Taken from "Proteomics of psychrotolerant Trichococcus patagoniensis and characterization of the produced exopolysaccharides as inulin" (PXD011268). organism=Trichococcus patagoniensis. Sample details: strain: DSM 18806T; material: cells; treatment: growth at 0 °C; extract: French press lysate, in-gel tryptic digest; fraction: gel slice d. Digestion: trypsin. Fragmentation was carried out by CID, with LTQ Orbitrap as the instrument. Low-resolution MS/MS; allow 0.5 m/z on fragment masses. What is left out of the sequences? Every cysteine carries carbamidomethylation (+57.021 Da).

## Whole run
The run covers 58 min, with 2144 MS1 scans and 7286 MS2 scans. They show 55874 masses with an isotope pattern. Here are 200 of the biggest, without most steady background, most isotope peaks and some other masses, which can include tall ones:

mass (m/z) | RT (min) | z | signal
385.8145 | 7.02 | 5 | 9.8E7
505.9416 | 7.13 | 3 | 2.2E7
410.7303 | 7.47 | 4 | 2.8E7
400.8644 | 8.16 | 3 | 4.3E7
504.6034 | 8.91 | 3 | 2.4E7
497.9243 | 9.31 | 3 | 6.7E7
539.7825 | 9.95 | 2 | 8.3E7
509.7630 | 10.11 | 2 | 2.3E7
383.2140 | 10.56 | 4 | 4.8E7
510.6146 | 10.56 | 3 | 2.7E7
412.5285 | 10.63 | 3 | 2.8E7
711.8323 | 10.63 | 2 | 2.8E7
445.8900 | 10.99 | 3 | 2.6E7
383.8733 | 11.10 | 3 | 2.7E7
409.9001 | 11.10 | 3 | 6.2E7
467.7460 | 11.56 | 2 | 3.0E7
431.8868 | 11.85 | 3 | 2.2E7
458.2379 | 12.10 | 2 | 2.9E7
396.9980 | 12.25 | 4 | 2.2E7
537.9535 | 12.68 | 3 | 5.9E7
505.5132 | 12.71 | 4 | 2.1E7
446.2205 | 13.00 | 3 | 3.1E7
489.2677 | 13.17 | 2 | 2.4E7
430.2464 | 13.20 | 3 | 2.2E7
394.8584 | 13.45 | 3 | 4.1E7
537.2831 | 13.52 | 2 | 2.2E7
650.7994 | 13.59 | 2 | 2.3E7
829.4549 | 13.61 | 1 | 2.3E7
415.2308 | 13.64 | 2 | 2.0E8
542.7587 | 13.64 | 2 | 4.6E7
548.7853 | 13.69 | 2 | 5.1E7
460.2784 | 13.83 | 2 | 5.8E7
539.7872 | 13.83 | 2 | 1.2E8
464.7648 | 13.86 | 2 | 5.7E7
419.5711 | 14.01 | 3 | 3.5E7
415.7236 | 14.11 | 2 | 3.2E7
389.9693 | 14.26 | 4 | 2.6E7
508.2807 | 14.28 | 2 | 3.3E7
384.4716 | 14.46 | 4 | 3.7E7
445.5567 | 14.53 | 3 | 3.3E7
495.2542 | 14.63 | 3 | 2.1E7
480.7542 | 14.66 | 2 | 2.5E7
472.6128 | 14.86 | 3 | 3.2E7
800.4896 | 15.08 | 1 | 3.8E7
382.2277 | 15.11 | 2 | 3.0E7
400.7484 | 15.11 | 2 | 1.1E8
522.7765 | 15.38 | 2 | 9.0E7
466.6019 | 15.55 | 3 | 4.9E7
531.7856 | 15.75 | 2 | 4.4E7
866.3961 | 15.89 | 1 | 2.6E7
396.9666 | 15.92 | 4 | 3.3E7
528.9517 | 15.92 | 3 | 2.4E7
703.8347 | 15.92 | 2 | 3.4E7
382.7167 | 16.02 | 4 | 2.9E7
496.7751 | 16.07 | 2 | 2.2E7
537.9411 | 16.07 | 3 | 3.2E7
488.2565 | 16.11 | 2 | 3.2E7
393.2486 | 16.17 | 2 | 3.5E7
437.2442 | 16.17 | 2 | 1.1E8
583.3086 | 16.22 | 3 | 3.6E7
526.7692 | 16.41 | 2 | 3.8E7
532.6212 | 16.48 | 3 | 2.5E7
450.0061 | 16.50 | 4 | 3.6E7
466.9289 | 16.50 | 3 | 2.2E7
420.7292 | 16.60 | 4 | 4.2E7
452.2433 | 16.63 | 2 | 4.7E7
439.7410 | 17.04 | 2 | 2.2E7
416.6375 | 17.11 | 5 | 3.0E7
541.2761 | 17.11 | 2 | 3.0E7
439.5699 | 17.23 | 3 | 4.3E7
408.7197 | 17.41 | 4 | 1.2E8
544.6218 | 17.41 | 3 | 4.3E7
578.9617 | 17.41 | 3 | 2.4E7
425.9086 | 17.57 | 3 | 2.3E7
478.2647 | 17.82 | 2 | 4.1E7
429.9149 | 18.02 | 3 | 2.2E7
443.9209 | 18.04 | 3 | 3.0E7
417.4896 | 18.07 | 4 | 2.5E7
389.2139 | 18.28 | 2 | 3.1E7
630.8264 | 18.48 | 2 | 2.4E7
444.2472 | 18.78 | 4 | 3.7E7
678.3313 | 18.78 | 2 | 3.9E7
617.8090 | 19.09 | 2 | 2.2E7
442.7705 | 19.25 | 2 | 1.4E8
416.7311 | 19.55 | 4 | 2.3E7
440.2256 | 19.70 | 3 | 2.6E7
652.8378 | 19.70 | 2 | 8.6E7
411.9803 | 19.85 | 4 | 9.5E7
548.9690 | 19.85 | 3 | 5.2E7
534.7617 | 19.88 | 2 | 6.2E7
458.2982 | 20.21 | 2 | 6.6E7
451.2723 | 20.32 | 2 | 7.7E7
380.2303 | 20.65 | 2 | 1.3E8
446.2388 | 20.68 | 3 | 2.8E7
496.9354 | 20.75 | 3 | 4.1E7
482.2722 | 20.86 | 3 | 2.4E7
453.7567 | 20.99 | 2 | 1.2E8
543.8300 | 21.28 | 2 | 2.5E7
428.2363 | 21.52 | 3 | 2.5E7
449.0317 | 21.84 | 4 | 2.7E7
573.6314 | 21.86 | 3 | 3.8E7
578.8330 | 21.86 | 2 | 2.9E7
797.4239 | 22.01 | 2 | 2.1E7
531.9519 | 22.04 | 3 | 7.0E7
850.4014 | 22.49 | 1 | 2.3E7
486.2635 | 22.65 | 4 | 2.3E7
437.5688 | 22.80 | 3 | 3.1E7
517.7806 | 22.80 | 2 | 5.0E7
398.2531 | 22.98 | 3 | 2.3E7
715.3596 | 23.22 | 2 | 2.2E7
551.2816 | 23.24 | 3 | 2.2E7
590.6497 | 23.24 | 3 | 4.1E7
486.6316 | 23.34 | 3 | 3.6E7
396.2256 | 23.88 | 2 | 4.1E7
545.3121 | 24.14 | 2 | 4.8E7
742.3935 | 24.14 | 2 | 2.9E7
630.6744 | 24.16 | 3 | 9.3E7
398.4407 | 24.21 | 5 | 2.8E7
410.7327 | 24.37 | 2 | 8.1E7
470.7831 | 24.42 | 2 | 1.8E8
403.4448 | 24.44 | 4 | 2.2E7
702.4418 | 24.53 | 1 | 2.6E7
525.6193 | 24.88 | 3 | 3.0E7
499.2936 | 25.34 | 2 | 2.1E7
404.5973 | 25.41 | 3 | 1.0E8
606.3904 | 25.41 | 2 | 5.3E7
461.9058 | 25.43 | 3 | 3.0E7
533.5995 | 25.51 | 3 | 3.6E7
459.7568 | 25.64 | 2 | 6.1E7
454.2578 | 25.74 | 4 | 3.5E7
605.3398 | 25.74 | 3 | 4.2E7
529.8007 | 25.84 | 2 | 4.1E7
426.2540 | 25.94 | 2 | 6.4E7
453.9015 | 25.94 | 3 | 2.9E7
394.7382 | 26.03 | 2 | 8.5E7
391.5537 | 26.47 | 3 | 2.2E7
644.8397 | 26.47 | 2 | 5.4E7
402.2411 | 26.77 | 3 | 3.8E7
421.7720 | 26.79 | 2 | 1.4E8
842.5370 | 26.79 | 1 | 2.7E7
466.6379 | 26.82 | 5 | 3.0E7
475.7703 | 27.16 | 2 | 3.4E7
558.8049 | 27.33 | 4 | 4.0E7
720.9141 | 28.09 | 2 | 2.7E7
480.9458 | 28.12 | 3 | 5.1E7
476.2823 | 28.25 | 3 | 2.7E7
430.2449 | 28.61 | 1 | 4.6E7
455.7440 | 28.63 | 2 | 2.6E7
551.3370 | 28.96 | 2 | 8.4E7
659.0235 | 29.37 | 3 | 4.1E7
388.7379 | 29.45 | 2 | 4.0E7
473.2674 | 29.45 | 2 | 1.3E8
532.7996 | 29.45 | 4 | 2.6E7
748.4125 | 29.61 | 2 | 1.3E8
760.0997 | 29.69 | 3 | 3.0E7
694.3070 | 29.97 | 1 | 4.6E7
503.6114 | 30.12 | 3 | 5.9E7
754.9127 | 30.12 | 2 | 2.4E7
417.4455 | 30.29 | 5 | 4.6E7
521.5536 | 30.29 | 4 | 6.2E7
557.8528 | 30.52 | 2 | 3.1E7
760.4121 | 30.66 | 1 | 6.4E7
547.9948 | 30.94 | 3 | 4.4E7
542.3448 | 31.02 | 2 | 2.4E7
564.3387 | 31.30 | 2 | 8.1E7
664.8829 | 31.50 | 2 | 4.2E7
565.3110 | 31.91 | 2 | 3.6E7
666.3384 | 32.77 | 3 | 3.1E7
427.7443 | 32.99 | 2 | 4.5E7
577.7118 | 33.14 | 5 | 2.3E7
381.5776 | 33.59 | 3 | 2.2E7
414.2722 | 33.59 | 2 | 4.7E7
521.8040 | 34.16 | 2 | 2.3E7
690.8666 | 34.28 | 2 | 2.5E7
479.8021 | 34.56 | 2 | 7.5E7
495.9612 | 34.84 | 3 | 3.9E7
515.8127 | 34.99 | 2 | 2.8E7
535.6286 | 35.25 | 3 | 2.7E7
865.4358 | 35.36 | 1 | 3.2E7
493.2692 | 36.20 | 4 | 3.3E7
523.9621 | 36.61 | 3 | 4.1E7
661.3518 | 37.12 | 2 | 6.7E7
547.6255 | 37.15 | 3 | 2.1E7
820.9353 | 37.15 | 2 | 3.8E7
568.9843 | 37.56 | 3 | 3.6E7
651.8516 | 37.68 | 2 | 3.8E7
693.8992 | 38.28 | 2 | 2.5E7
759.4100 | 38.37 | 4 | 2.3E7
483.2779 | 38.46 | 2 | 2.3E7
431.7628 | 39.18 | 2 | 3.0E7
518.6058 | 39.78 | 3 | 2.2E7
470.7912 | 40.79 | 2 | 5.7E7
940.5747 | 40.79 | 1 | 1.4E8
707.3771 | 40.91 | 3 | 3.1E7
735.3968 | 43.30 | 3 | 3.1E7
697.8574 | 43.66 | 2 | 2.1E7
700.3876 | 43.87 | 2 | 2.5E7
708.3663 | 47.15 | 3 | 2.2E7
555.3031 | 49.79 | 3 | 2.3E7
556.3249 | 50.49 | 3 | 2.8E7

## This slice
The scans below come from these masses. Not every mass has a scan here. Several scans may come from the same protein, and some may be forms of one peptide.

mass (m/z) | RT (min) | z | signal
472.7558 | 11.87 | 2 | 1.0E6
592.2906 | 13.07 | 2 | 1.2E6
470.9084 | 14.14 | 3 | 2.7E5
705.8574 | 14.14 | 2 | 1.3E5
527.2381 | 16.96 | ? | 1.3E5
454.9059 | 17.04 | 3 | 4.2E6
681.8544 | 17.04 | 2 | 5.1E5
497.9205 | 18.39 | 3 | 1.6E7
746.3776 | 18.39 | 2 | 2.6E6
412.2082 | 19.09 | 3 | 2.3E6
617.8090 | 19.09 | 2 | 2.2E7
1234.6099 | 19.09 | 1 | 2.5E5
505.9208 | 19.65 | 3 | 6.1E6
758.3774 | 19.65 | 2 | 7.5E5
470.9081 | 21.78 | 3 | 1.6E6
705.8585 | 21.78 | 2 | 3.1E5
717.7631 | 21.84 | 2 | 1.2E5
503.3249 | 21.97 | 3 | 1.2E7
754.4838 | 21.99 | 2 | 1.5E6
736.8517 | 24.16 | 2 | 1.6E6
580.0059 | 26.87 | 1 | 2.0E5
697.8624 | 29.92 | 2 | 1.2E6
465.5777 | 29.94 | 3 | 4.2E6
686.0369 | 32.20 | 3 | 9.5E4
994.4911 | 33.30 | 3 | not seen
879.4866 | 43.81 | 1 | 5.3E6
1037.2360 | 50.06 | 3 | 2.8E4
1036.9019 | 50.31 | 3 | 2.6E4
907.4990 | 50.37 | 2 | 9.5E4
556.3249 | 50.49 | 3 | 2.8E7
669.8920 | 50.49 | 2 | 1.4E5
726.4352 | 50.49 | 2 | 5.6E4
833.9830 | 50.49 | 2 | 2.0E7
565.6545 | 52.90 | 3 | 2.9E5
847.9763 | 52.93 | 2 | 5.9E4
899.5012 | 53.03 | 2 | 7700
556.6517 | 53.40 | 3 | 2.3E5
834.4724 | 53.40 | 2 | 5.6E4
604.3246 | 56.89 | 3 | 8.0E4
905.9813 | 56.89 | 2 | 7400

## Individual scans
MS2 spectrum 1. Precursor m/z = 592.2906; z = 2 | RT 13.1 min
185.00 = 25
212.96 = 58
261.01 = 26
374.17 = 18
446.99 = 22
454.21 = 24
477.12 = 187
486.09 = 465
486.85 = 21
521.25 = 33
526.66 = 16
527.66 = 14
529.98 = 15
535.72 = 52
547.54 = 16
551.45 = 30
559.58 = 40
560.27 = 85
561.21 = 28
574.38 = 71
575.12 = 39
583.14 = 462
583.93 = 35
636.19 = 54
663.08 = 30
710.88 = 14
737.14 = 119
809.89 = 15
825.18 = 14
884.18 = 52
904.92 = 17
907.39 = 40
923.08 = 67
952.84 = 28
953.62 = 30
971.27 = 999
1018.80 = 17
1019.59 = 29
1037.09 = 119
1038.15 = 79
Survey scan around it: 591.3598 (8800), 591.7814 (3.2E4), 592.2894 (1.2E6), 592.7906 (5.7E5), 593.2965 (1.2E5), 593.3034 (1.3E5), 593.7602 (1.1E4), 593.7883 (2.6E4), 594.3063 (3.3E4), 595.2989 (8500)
Peptide matches:
  LVSM[Oxidation]TDM[Oxidation]LNK	0.99
Peak identities: y2 261.01, y4 521.25, y5 636.19, y6 737.14, y7 884.18, y8 971.27, y8^2+ 486.09, y9^2+ 535.72, b2 212.96, b4 446.99, b6 663.08, b9 1037.09, y8-18^2+ 477.12, a2 185.00, p-18^2+ 583.14, b9 M+1 1038.15

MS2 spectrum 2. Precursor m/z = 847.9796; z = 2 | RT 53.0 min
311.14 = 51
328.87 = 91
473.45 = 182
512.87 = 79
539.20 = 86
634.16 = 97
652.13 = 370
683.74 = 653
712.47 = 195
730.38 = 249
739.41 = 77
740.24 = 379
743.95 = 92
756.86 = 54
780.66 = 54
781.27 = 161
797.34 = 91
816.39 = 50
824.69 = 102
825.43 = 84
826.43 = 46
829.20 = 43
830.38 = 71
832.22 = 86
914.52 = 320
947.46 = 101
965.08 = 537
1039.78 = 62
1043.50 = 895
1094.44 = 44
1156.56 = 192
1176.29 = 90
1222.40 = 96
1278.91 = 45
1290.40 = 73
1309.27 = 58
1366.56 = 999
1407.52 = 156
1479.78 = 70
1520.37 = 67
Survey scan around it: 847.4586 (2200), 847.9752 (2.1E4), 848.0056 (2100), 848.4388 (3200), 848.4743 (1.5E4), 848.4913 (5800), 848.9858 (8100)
Peptide matches:
  SQLPLIEAIT[Formyl]QGQLR	0.90
Peak identities: y6 730.38, y8 914.52, y9 1043.50, y10 1156.56, y12 1366.56, y12^2+ 683.74, y13 1479.78, y13^2+ 740.24, b3 328.87, b5 539.20, b6 652.13, b7 781.27, b10 1094.44, b11 1222.40, b13 1407.52, y7-18 825.43, b3-18 311.14, b6-18 634.16, b9-18 947.46, y7-18 M+1 826.43

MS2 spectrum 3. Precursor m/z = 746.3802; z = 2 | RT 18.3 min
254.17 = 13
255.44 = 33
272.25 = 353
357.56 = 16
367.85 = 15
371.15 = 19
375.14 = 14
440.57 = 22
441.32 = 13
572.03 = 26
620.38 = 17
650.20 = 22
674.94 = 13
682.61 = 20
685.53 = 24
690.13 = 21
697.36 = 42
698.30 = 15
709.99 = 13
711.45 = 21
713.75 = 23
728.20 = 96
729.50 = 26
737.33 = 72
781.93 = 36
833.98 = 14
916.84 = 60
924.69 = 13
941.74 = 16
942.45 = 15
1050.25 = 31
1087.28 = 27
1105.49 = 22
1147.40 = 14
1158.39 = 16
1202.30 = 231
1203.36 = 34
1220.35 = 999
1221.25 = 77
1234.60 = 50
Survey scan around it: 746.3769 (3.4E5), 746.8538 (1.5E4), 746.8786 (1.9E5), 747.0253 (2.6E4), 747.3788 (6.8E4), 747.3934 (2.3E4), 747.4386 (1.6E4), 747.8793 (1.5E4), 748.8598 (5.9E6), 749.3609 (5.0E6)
Peptide matches:
  EKLATDANVYDPR	0.99
Peak identities: y2 272.25, y9 1050.25, y11 1234.60, b7 729.50, b9 942.45, b10 1105.49, b11 1220.35, b7-18 711.45, b11-18 1202.30, p-18^2+ 737.33, b11 M+1 1221.25

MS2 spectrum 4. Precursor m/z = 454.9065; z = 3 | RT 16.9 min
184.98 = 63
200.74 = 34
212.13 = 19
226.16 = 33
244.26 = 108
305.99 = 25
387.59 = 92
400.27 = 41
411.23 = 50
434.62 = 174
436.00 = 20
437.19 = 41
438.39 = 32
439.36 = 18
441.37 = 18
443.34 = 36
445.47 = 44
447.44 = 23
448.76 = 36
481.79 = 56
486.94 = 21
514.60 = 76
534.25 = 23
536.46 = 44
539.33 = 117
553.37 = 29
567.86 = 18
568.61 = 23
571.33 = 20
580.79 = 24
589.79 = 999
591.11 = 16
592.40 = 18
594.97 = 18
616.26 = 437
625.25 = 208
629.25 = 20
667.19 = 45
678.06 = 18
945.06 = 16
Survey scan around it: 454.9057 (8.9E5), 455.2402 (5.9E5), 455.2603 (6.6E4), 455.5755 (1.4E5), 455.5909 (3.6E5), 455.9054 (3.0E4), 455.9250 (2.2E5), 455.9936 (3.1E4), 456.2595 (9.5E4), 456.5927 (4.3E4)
Peptide matches:
  LATDANVYDPRK	0.98
Peak identities: y3 400.27, y3^2+ 200.74, y8^2+ 481.79, y9^2+ 539.33, y10^2+ 589.79, y11^2+ 625.25, b2 184.98, y10-18^2+ 580.79, y10-18^3+ 387.59, y11-18^2+ 616.26

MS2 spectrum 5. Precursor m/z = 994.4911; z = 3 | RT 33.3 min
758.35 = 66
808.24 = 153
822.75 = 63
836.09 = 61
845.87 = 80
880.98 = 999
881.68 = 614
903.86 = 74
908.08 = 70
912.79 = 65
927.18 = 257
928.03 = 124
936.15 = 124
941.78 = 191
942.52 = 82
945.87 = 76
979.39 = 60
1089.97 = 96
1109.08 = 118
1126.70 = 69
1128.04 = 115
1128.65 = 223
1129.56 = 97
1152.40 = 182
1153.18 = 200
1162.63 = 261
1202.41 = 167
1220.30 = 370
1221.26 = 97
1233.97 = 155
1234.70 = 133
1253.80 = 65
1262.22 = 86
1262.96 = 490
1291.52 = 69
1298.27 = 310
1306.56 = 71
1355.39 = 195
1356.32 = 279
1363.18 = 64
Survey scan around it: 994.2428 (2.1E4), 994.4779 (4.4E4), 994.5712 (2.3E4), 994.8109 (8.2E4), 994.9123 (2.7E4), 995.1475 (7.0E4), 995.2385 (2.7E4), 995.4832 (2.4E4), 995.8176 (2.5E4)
Peptide matches:
  SAIDAGYSS[Formyl]VMIDKSHYPIDENIAQTK	0.60
  SAIDAGYS[Formyl]SVMIDKSHYPIDENIAQTK	0.20
  SAIDAGYSSVMIDKS[Formyl]HYPIDENIAQTK	0.05
  none of these	0.15
Peak identities, assuming the first: y10 1128.65, y11 1291.52, y13^2+ 758.35, y14^2+ 822.75, y19^2+ 1109.08, y20^2+ 1152.40, y21^2+ 1233.97, y22^2+ 1262.96, y23^2+ 1298.27, b10 979.39, b20^2+ 1089.97, b22^3+ 808.24, y22-18^2+ 1253.80, b16^2+ or b23^3+ 845.87, y10 M+1 1129.56

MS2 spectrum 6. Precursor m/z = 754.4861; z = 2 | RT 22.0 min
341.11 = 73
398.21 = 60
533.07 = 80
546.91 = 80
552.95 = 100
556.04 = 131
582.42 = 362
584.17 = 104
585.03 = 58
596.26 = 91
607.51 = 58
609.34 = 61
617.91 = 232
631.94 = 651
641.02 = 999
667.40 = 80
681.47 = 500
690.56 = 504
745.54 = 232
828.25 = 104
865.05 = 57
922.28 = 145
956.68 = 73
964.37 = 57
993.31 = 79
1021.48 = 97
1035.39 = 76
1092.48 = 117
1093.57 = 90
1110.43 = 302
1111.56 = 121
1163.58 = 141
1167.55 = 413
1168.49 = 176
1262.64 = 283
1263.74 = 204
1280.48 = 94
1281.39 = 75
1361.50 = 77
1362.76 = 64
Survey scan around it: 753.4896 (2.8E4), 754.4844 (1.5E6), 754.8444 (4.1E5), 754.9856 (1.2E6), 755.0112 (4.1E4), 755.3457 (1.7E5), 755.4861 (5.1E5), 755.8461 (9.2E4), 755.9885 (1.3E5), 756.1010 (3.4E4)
Peptide matches:
  KVIGPGKEAIVAVVK	0.99
Peak identities: y8 828.25, y11 1110.43, y11^2+ 556.04, y12 1167.55, y12^2+ 584.17, y13 1280.48, y13^2+ 641.02, y14^2+ 690.56, b3 341.11, b10 993.31, b11 1092.48, b12 1163.58, b12^2+ 582.42, b13 1262.64, y14-17 1362.76, b13^2+ or y13-18^2+ 631.94, b14^2+ or y14-18^2+ 681.47, p-18^2+ 745.54, b11 M+1 1093.57, y11 M+1 1111.56, y12 M+1 1168.49, b13 M+1 1263.74, y13 M+1 1281.39

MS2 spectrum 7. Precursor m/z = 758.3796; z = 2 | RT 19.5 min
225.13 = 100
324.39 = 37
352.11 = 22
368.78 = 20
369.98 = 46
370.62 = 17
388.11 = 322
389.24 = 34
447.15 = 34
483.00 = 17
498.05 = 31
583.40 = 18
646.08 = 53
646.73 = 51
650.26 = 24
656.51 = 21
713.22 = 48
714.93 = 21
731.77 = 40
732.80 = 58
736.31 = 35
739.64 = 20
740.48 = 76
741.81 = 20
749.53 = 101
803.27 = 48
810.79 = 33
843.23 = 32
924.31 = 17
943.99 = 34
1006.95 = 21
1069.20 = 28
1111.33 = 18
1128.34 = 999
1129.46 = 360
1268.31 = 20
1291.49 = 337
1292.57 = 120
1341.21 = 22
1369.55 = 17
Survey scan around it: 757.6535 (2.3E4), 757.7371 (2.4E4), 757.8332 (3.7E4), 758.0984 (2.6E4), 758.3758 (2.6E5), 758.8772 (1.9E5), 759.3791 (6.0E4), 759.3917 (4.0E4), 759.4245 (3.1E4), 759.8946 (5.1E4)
Peptide matches:
  SHYPIDENIAQTK	0.99
Peak identities: y4 447.15, y7 803.27, y10 1128.34, y11 1291.49, y12^2+ 714.93, b2 225.13, b3 388.11, b6 713.22, b9 1069.20, b12 1369.55, b3-18 369.98, p-18^2+ 749.53, b3 M+1 389.24, y10 M+1 1129.46, y11 M+1 1292.57

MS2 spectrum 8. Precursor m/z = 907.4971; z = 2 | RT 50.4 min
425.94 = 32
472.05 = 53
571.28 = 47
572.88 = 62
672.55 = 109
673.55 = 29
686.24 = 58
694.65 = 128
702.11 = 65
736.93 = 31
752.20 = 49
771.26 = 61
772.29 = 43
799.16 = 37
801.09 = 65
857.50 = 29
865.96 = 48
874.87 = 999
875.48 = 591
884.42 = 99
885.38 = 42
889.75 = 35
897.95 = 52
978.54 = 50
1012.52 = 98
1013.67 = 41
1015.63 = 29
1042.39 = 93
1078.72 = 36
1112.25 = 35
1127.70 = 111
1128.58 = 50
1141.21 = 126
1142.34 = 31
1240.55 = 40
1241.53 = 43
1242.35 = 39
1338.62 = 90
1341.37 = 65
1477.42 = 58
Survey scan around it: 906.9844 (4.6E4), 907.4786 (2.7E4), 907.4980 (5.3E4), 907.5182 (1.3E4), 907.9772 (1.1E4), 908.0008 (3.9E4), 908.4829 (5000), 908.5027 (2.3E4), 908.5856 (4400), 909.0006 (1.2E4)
Peptide matches:
  M[Oxidation]SQLPLIEAITQGQLR	0.90
Peak identities: y6 702.11, y11 1241.53, y12 1338.62, b6 686.24, b7 799.16, b10 1112.25, b12 1341.37, a7 771.26, y11 M+1 1242.35

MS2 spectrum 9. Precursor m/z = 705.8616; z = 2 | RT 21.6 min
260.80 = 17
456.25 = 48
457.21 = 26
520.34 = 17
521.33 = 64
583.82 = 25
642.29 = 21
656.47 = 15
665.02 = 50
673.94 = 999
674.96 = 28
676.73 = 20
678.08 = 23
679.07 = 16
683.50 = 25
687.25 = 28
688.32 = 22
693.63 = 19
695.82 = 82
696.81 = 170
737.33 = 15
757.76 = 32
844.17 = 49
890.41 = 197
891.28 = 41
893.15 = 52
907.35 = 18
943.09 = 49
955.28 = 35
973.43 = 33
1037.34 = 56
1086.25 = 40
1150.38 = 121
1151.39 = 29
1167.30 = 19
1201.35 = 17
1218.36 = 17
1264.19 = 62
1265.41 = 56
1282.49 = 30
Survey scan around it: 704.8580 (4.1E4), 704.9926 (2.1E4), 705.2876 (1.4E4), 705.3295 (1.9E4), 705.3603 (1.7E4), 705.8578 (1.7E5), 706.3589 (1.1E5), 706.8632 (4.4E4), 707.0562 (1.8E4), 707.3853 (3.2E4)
Compared with scan 1, this peptide measures about 227.14 Da heavier. The peaks in common include scan 1's y4. Moved by the same mass: scan 1's b4 to 673.94 (b6 here), b6 to 890.41 (b8 here).
Peptide matches:
  SRLVSMTDM[Oxidation]LNK	0.99
Peak identities: y4 521.33, y8 955.28, b4 456.25, b6 673.94, b8 890.41, b10 1150.38, p-18^2+ 696.81, b6 M+1 674.96, b8 M+1 891.28, b10 M+1 1151.39

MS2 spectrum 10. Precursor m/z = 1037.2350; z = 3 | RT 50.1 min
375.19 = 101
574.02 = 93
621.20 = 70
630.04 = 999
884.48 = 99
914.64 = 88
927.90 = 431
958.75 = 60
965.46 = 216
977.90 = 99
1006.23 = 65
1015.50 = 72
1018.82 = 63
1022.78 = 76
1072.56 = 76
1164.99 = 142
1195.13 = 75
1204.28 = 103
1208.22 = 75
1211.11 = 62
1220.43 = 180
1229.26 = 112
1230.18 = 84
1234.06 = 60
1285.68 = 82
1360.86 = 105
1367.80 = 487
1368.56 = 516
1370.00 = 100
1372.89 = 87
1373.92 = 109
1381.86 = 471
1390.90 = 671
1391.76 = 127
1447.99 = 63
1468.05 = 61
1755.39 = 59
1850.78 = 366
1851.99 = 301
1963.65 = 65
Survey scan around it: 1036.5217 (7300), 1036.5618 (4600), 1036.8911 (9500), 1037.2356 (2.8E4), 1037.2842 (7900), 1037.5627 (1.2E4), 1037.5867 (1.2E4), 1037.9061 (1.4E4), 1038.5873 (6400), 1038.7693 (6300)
Peptide matches:
  SQLPLIEAITQGQLRSDIPTFRPGDTVR via the M+1 peak	0.60
  SQLPLIEAITQGQ[Deamidated]LRSDIPTFRPGDTVR	0.15
  SQ[Deamidated]LPLIEAITQGQLRSDIPTFRPGDTVR	0.05
  none of these	0.20
Peak identities, assuming the first: y3 375.19, y11^2+ 630.04, y12 1373.92, y21^2+ 1164.99, y22^2+ 1229.26, y23^2+ 1285.68, y25^2+ 1390.90, y25^3+ 927.90, b9 965.46, b17 1850.78, b25^2+ 1367.80, b27^2+ 1468.05, y25-18^2+ 1381.86, y22-18^2+ or y22-17^2+ 1220.43

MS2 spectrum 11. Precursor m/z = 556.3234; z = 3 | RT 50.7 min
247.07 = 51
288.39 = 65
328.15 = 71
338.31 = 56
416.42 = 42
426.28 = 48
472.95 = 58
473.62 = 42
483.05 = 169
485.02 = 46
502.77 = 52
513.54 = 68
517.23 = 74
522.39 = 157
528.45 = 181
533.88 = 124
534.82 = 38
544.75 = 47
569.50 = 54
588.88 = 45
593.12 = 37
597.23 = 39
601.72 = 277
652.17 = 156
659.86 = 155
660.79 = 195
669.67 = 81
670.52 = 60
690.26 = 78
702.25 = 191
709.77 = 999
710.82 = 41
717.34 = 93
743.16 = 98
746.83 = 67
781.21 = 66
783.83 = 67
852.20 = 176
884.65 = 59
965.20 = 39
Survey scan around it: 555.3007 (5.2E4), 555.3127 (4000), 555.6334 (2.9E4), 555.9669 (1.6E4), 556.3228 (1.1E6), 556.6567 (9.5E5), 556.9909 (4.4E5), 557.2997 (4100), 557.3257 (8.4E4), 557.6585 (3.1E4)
Compared with scan 2, the neutral mass is about 28.00 Da lighter. Recurring here: scan 2's b6 and b7. Shifted by that mass, divided by the ion's charge: scan 2's y6 to 702.25, y12^2+ to 669.67.
Peptide matches:
  SQLPLIEAITQGQLR	0.99
Peak identities: y4 472.95, y6 702.25, y12^2+ 669.67, b6 652.17, b7 781.21, b8 852.20, b9 965.20, b9^2+ 483.05, b10^2+ 533.88, b13^2+ 690.26, b14^2+ 746.83, y12-18^2+ 660.79, y13-18^2+ 717.34

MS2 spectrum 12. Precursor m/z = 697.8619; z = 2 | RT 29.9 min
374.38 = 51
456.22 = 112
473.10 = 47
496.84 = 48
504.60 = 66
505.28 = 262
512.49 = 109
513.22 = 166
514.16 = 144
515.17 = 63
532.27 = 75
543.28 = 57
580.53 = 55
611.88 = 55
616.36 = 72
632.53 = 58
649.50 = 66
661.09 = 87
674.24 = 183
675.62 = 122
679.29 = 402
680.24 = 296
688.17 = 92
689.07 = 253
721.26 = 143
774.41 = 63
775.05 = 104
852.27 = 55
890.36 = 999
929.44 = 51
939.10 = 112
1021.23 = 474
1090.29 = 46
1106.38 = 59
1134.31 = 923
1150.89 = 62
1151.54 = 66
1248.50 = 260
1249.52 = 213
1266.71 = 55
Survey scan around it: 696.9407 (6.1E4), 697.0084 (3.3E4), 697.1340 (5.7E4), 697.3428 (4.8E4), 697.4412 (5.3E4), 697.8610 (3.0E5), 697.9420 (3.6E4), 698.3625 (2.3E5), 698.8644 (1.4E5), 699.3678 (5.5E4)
Against scan 9, the neutral mass is about 16.00 Da lighter. The peaks in common include that scan's b4, b6 and b8. Moved by the same mass: that scan's b10 to 1134.31, y4 to 505.28, y8 to 939.10.
Peptide matches:
  SRLVSMTDMLNK	0.99
Peak identities: y3 374.38, y4 505.28, y6 721.26, y7 852.27, y8 939.10, y10 1151.54, b4 456.22, b5 543.28, b6 674.24, b8 890.36, b9 1021.23, b10 1134.31, b11 1248.50, a10 1106.38, p-18^2+ 689.07, b11 M+1 1249.52

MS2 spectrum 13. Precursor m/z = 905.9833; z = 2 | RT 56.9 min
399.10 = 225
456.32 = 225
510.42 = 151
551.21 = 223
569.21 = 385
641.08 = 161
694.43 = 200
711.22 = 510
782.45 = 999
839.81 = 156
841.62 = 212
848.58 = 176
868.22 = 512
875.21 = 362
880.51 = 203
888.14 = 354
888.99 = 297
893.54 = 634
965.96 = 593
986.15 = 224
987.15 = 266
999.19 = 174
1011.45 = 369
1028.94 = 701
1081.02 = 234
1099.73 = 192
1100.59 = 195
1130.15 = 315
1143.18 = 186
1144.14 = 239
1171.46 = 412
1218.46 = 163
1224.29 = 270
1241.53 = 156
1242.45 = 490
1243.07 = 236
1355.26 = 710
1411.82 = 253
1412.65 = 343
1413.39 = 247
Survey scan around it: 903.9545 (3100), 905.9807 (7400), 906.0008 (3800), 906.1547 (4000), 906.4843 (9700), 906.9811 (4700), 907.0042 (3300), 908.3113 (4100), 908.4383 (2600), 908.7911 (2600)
Peptide matches:
  LTTETAIDALAAALGSVHG	0.85
  none of these	0.15
Peak identities: y4 399.10, y5 456.32, y6 569.21, y8 711.22, y9 782.45, b11 1100.59, b12 1171.46, b13 1242.45, b15 1412.65, y6-18 551.21, b10-18 1011.45

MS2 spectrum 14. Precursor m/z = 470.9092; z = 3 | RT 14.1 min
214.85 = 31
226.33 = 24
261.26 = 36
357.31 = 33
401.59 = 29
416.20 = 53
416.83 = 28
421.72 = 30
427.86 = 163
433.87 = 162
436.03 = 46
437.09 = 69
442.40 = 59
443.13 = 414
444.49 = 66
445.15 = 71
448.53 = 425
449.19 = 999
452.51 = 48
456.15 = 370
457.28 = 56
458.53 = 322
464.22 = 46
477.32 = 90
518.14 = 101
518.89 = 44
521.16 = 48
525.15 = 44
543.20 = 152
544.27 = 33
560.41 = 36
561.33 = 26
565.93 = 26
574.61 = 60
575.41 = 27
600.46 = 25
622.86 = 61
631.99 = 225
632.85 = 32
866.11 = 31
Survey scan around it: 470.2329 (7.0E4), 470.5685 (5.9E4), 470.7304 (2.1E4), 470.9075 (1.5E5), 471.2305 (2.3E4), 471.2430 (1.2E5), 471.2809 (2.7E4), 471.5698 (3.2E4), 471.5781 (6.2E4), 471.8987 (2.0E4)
Against scan 12, this peptide measures about 16.00 Da heavier. The peaks in common include that scan's b4 and b5. Moved by the same mass: scan 12's y4 to 521.16.
Peptide matches:
  SRLVSMTDM[Oxidation]LNK	0.85
  none of these	0.15
Peak identities: y4 521.16, b4 456.15, b5 543.20, b5-18 525.15, b4 M+1 457.28, b5 M+1 544.27

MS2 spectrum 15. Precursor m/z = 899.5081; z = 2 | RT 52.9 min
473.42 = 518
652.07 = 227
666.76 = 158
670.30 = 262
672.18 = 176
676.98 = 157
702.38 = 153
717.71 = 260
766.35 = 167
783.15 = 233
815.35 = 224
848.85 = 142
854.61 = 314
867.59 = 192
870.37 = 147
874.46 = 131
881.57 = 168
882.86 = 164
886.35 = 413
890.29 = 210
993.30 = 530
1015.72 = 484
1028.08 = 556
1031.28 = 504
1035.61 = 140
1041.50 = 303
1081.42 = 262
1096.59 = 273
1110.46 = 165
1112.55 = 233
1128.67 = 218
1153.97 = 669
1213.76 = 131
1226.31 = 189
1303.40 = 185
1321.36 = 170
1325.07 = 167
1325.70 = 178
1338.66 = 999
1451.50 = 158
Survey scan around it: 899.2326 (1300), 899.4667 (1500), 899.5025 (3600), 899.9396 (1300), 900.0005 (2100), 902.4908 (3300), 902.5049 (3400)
Against scan 8, the neutral mass is about 15.98 Da lighter. The peaks in common include scan 8's y6 and y12. Shifted by that mass: that scan's b6 to 670.30, b10 to 1096.59, b12 to 1325.70.
Peptide matches:
  MSQLPLIEAITQGQLR	0.99
Peak identities: y4 473.42, y6 702.38, y7 815.35, y8 886.35, y9 1015.72, y10 1128.67, y12 1338.66, b6 670.30, b10 1096.59, b12 1325.70, b7-17 766.35, p-18^2+ 890.29

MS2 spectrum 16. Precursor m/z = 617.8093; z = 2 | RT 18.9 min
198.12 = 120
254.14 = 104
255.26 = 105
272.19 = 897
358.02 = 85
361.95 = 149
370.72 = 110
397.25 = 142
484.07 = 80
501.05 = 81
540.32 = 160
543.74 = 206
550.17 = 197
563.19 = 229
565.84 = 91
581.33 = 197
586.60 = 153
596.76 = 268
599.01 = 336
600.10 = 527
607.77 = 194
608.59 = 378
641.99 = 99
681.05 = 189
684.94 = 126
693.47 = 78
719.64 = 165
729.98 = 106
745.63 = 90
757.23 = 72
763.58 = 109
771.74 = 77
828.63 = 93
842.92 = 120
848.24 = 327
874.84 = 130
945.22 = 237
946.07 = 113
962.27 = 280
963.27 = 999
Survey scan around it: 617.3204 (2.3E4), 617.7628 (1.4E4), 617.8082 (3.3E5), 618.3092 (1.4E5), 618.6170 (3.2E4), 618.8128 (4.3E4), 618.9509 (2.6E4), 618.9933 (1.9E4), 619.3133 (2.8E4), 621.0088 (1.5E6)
Compared with scan 3, the neutral mass is about 257.14 Da lighter. The peaks in common include that scan's y2. Shifted by that mass: that scan's b10 to 848.24 (b8 here), b11 to 963.27 (b9 here).
Peptide matches:
  LATDANVYDPR	0.98
Peak identities: y2 272.19, y4 550.17, b8 848.24, b9 963.27, y2-18 254.14, b9-18 945.22, p-18^2+ 608.59, b9-18 M+1 946.07

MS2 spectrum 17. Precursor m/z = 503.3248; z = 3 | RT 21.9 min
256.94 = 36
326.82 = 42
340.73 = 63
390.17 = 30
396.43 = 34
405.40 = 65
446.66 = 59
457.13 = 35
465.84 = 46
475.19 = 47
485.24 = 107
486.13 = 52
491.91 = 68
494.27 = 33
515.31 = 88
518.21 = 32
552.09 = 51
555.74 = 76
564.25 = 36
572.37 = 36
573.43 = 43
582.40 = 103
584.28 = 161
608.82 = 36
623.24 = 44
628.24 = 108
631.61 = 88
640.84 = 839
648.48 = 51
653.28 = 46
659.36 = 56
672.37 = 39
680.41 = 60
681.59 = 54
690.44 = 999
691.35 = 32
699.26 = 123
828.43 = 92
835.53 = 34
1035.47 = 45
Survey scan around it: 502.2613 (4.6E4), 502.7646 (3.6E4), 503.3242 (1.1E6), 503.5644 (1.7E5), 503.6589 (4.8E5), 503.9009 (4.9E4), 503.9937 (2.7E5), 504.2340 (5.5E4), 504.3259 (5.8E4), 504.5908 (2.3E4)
Same neutral mass as scan 6, in a different charge state and at about the same time. The peaks in common include that scan's b12^2+, y8, y11^2+, y12^2+, y13^2+ and y14^2+.
Peptide matches:
  KVIGPGKEAIVAVVK	0.99
Peak identities: y5 515.31, y6 628.24, y7 699.26, y8 828.43, y11^2+ 555.74, y12^2+ 584.28, y13^2+ 640.84, y14^2+ 690.44, b6 552.09, b7 680.41, b7^2+ 340.73, b12^2+ 582.40, b13^2+ or y13-18^2+ 631.61

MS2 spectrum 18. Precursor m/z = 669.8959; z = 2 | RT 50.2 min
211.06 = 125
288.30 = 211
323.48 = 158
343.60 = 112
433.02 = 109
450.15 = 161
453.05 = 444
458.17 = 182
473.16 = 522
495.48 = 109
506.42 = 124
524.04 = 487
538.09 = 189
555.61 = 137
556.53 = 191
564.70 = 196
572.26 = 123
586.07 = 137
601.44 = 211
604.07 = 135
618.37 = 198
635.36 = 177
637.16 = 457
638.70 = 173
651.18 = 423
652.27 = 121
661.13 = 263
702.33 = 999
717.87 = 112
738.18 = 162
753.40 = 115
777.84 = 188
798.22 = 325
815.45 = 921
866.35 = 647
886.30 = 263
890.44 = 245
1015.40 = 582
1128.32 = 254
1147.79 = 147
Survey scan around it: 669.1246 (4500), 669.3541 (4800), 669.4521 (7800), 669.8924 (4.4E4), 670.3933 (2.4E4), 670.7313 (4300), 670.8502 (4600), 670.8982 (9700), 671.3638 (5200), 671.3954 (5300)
Against scan 11, this peptide measures about 328.17 Da lighter. The two peak together, so the shorter may have broken off the longer in the ion source. Recurring here: that scan's y4 and y6. Shifted by that mass: scan 11's b7 to 453.05 (b4 here), b8 to 524.04 (b5 here), b9 to 637.16 (b6 here).
Peptide matches:
  PLIEAITQGQLR	0.99
Peak identities: y2 288.30, y4 473.16, y5 601.44, y6 702.33, y7 815.45, y8 886.30, y9 1015.40, y10 1128.32, y10^2+ 564.70, b2 211.06, b4 453.05, b5 524.04, b6 637.16, b7 738.18, b8 866.35

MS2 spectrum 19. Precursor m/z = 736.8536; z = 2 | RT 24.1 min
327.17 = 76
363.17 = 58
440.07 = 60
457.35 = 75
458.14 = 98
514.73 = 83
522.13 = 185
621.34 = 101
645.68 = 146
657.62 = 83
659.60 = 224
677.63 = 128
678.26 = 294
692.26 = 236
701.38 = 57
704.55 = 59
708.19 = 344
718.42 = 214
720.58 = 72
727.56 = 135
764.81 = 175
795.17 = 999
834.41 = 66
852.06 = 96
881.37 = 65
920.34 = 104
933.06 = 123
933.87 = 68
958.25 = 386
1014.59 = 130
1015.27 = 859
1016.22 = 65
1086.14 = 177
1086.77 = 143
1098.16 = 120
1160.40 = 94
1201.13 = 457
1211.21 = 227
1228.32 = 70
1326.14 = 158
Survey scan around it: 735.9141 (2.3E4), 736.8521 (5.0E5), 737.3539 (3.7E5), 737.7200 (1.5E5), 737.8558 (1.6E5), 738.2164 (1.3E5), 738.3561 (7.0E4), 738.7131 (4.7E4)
Peptide matches:
  SAIDAGYSSVM[Oxidation]IDK	0.99
Peak identities: y4 522.13, y5 621.34, y6 708.19, y7 795.17, y8 958.25, y9 1015.27, y10 1086.14, y11 1201.13, y12^2+ 657.62, b5 458.14, b7 678.26, b9 852.06, b11 1098.16, b12 1211.21, b13 1326.14, b5-18 440.07, b9-18 834.41, b10-18 933.06, p-18^2+ 727.56, b10-18 M+1 933.87, y9 M+1 1016.22

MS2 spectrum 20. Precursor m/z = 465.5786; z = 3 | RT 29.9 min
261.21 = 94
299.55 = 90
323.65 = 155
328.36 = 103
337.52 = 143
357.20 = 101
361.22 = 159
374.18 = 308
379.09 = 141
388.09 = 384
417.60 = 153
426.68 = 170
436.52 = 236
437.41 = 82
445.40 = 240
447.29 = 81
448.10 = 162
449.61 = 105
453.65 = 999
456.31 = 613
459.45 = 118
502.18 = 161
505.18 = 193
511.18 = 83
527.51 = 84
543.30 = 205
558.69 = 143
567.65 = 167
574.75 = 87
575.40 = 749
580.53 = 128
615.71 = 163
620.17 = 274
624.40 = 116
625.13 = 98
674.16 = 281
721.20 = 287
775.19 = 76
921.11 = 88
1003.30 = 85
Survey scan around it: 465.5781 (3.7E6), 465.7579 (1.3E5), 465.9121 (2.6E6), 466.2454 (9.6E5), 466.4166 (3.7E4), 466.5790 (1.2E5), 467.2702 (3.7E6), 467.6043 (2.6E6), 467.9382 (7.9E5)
Same neutral mass as scan 12, in a different charge state and at about the same time. The peaks in common include that scan's b4, b5, b6, y3, y4 and y6.
Peptide matches:
  SRLVSMTDMLNK	0.99
Peak identities: y2 261.21, y3 374.18, y4 505.18, y5 620.17, y6 721.20, y6^2+ 361.22, y7^2+ 426.68, b3 357.20, b4 456.31, b5 543.30, b6 674.16, b6^2+ 337.52, b7 775.19, b7^2+ 388.09, b11^2+ 625.13, b9-18^2+ 502.18, b10-18^2+ 558.69, b11-18^2+ 615.71

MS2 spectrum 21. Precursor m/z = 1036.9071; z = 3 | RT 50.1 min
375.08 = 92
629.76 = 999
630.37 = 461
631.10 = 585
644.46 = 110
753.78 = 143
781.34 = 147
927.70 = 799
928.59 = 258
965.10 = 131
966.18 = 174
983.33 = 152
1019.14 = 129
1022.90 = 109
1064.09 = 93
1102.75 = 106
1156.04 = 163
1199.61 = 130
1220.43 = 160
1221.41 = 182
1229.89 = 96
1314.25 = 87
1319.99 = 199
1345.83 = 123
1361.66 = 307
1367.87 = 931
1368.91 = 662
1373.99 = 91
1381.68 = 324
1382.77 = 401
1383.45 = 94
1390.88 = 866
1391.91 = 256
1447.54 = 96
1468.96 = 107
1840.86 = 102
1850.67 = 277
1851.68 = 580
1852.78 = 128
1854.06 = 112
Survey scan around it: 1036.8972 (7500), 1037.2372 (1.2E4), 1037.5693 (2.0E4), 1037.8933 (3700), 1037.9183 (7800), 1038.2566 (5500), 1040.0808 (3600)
Compared with scan 2, the neutral mass is about 1413.75 Da heavier. The peaks in common include that scan's b7. Shifted by that mass, divided by the ion's charge: that scan's y12^2+ to 1390.88 (y25^2+ here), y13^2+ to 1447.54 (y26^2+ here).
Peptide matches:
  SQLPLIEAITQGQLRSDIPTFRPGDTVR	0.90
Peak identities: y3 375.08, y11^2+ 629.76, y25^2+ 1390.88, y25^3+ 927.70, y26^2+ 1447.54, b7 781.34, b17 1850.67, b25^2+ 1367.87, y25-18^2+ 1381.68, y26^3+ or b9 965.10, y21-17^2+ or y21-18^2+ 1156.04, y22-17^2+ or y22-18^2+ 1220.43

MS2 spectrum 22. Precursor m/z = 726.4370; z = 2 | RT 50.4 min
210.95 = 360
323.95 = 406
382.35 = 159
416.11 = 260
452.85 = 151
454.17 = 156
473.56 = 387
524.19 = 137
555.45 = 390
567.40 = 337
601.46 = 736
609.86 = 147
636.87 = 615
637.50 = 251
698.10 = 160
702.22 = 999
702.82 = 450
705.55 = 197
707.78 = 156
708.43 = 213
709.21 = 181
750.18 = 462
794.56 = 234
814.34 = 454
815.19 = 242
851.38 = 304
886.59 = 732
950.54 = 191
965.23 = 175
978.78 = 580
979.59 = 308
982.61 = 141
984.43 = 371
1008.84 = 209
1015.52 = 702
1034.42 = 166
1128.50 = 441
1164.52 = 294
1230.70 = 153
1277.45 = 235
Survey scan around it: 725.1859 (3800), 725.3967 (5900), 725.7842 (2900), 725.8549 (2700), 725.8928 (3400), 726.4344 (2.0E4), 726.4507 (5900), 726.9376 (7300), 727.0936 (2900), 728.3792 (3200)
Compared with scan 18, the neutral mass is about 113.08 Da heavier. The two peak together, so the shorter may have broken off the longer in the ion source. Recurring here: scan 18's y5, y6, y8, y9 and y10. Moved by the same mass: scan 18's b2 to 323.95 (b3 here), b5 to 637.50 (b6 here), b6 to 750.18 (b7 here), b7 to 851.38 (b8 here).
Peptide matches:
  LPLIEAITQGQLR	0.99
Peak identities: y3 416.11, y5 601.46, y6 702.22, y8 886.59, y9 1015.52, y10 1128.50, b2 210.95, b3 323.95, b6 637.50, b7 750.18, b8 851.38, b11 1164.52, b12 1277.45

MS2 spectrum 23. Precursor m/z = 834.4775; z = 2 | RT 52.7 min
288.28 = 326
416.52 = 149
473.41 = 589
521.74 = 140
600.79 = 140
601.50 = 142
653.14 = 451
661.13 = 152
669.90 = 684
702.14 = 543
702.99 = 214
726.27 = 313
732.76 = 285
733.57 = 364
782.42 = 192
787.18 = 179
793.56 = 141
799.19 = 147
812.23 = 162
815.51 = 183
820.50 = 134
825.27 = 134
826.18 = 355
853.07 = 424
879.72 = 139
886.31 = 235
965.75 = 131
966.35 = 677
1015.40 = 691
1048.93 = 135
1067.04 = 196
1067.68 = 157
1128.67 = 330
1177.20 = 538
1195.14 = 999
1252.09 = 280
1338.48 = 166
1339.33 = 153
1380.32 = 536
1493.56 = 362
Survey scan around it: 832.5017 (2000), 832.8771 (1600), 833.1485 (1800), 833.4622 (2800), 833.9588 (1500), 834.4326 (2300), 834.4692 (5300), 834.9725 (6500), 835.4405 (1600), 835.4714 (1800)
Relative to scan 2, the neutral mass is about 27.00 Da lighter. Shifted by that mass, divided by the ion's charge: that scan's b13 to 1380.32, y12^2+ to 669.90, y13^2+ to 726.27.
Peptide matches:
  SQ[Deamidated]LPLIEAITQGQLR	0.98
Peak identities: y2 288.28, y6 702.14, y7 815.51, y8 886.31, y9 1015.40, y10 1128.67, y12 1338.48, y12^2+ 669.90, y13^2+ 726.27, b6 653.14, b7 782.42, b8 853.07, b9 966.35, b13 1380.32, b14 1493.56, p-18^2+ 825.27, p-17^2+ 826.18, y6 M+1 702.99, y12 M+1 1339.33

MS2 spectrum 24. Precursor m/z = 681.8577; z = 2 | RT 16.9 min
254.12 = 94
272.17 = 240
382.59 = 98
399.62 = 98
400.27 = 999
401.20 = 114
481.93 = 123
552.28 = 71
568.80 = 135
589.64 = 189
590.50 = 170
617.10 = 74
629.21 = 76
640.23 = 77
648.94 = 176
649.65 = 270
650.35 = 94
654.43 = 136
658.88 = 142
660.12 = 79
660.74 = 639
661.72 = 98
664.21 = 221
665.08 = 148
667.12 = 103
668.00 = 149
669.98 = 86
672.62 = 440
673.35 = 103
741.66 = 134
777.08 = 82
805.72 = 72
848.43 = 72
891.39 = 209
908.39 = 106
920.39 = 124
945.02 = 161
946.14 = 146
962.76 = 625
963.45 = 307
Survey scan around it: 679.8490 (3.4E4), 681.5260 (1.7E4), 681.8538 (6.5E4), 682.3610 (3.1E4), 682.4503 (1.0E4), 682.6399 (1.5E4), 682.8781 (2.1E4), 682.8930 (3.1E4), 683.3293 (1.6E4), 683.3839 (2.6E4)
Compared with scan 16, the neutral mass is about 128.10 Da heavier. Recurring here: that scan's b8 and b9. Shifted by that mass: that scan's y2 to 400.27 (y3 here).
Peptide matches:
  LATDANVYDPRK	0.99
Peak identities: y3 400.27, y7 891.39, y8 962.76, y8^2+ 481.93, b4 401.20, b8 848.43, b9 963.45, p-18^2+ 672.62

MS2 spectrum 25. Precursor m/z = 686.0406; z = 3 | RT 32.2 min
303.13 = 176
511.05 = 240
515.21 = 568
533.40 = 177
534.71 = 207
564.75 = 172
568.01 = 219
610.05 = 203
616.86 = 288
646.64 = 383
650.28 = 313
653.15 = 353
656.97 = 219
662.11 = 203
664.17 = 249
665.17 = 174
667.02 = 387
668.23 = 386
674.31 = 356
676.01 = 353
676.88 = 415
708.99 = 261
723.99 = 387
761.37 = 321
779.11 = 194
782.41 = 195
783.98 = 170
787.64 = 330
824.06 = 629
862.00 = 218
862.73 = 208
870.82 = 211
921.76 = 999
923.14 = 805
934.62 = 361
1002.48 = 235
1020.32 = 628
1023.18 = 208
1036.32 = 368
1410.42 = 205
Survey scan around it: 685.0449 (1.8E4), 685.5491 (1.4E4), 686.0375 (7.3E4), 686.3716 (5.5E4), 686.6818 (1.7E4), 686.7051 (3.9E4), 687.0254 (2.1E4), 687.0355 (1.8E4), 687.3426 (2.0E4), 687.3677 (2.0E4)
Peptide matches:
  [Gln->pyro-Glu]-QLEKQVDVISATDITEKR	0.99
Peak identities: y2 303.13, y6 761.37, y7 862.00, y9 1020.32, y9^2+ 511.05, y11^2+ 616.86, y12^2+ 674.31, y13^2+ 723.99, y14^2+ 787.64, b5 610.05, b6 708.99, b7 824.06, b8 923.14, b9 1036.32, b13 1410.42, y14-18^2+ or y14-17^2+ 779.11

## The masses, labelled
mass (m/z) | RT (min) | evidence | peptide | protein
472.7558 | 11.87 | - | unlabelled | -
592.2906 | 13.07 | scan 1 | LVSM[Oxidation]TDM[Oxidation]LNK | Fructose-bisphosphate aldolase (A0A2T5IF45)
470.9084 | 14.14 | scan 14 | SRLVSMTDM[Oxidation]LNK | Fructose-bisphosphate aldolase (A0A2T5IF45)
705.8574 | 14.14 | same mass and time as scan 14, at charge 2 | SRLVSMTDM[Oxidation]LNK | Fructose-bisphosphate aldolase (A0A2T5IF45)
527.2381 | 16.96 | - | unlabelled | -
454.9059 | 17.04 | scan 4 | LATDANVYDPRK | Fructose-bisphosphate aldolase (A0A2T5IF45)
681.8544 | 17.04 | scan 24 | LATDANVYDPRK | Fructose-bisphosphate aldolase (A0A2T5IF45)
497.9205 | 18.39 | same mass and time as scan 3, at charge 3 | EKLATDANVYDPR | Fructose-bisphosphate aldolase (A0A2T5IF45)
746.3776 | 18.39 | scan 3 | EKLATDANVYDPR | Fructose-bisphosphate aldolase (A0A2T5IF45)
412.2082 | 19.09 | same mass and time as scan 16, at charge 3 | LATDANVYDPR | Fructose-bisphosphate aldolase (A0A2T5IF45)
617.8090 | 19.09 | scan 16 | LATDANVYDPR | Fructose-bisphosphate aldolase (A0A2T5IF45)
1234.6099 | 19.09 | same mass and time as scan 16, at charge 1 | LATDANVYDPR | Fructose-bisphosphate aldolase (A0A2T5IF45)
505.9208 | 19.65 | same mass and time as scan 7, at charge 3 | SHYPIDENIAQTK | Fructose-bisphosphate aldolase (A0A2T5IF45)
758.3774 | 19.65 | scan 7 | SHYPIDENIAQTK | Fructose-bisphosphate aldolase (A0A2T5IF45)
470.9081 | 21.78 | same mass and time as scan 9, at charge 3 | SRLVSMTDM[Oxidation]LNK | Fructose-bisphosphate aldolase (A0A2T5IF45)
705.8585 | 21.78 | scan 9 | SRLVSMTDM[Oxidation]LNK | Fructose-bisphosphate aldolase (A0A2T5IF45)
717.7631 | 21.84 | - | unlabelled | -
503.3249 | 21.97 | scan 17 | KVIGPGKEAIVAVVK | Fructose-bisphosphate aldolase (A0A2T5IF45)
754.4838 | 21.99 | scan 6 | KVIGPGKEAIVAVVK | Fructose-bisphosphate aldolase (A0A2T5IF45)
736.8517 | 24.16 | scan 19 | SAIDAGYSSVM[Oxidation]IDK | Fructose-bisphosphate aldolase (A0A2T5IF45)
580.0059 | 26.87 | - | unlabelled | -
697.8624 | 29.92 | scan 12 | SRLVSMTDMLNK | Fructose-bisphosphate aldolase (A0A2T5IF45)
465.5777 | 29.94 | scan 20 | SRLVSMTDMLNK | Fructose-bisphosphate aldolase (A0A2T5IF45)
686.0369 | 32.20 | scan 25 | [Gln->pyro-Glu]-QLEKQVDVISATDITEKR | Acetolactate synthase small subunit (A0A2T5IKX2)
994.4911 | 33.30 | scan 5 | SAIDAGYSS[Formyl]VMIDKSHYPIDENIAQTK (site uncertain) | Fructose-bisphosphate aldolase (A0A2T5IF45)
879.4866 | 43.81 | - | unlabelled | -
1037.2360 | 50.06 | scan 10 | SQLPLIEAITQGQLRSDIPTFRPGDTVR via the M+1 peak (modification uncertain) | rplS
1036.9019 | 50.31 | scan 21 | SQLPLIEAITQGQLRSDIPTFRPGDTVR | rplS
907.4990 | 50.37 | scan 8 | M[Oxidation]SQLPLIEAITQGQLR | rplS
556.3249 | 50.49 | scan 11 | SQLPLIEAITQGQLR | rplS
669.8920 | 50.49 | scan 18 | PLIEAITQGQLR | rplS
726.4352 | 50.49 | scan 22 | LPLIEAITQGQLR | rplS
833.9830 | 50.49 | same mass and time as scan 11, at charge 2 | SQLPLIEAITQGQLR | rplS
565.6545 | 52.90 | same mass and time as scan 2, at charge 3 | SQLPLIEAIT[Formyl]QGQLR | rplS
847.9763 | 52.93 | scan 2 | SQLPLIEAIT[Formyl]QGQLR | rplS
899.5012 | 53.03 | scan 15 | MSQLPLIEAITQGQLR | rplS
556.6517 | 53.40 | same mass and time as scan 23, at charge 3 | SQ[Deamidated]LPLIEAITQGQLR | rplS
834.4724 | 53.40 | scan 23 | SQ[Deamidated]LPLIEAITQGQLR | rplS
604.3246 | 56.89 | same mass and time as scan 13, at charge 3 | LTTETAIDALAAALGSVHG | Fructose-bisphosphate aldolase (A0A2T5IF45)
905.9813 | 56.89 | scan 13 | LTTETAIDALAAALGSVHG | Fructose-bisphosphate aldolase (A0A2T5IF45)

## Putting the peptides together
- Scans 1, 3, 4, 5, 6, 7, 9, 12, 13, 14, 16, 17, 19, 20 and 24: 10 peptides of Fructose-bisphosphate aldolase (C8U37_11733, A0A2T5IF45). These scans cover residues 2-13, 96-122, 164-182 and 246-273 of its 285 residues.
- Scans 2, 8, 10, 11, 15, 18, 21, 22 and 23: 5 peptides of Large ribosomal subunit protein bL19 (rplS, A0A2T5IAE0). These scans cover residues 1-29 of its 117 residues.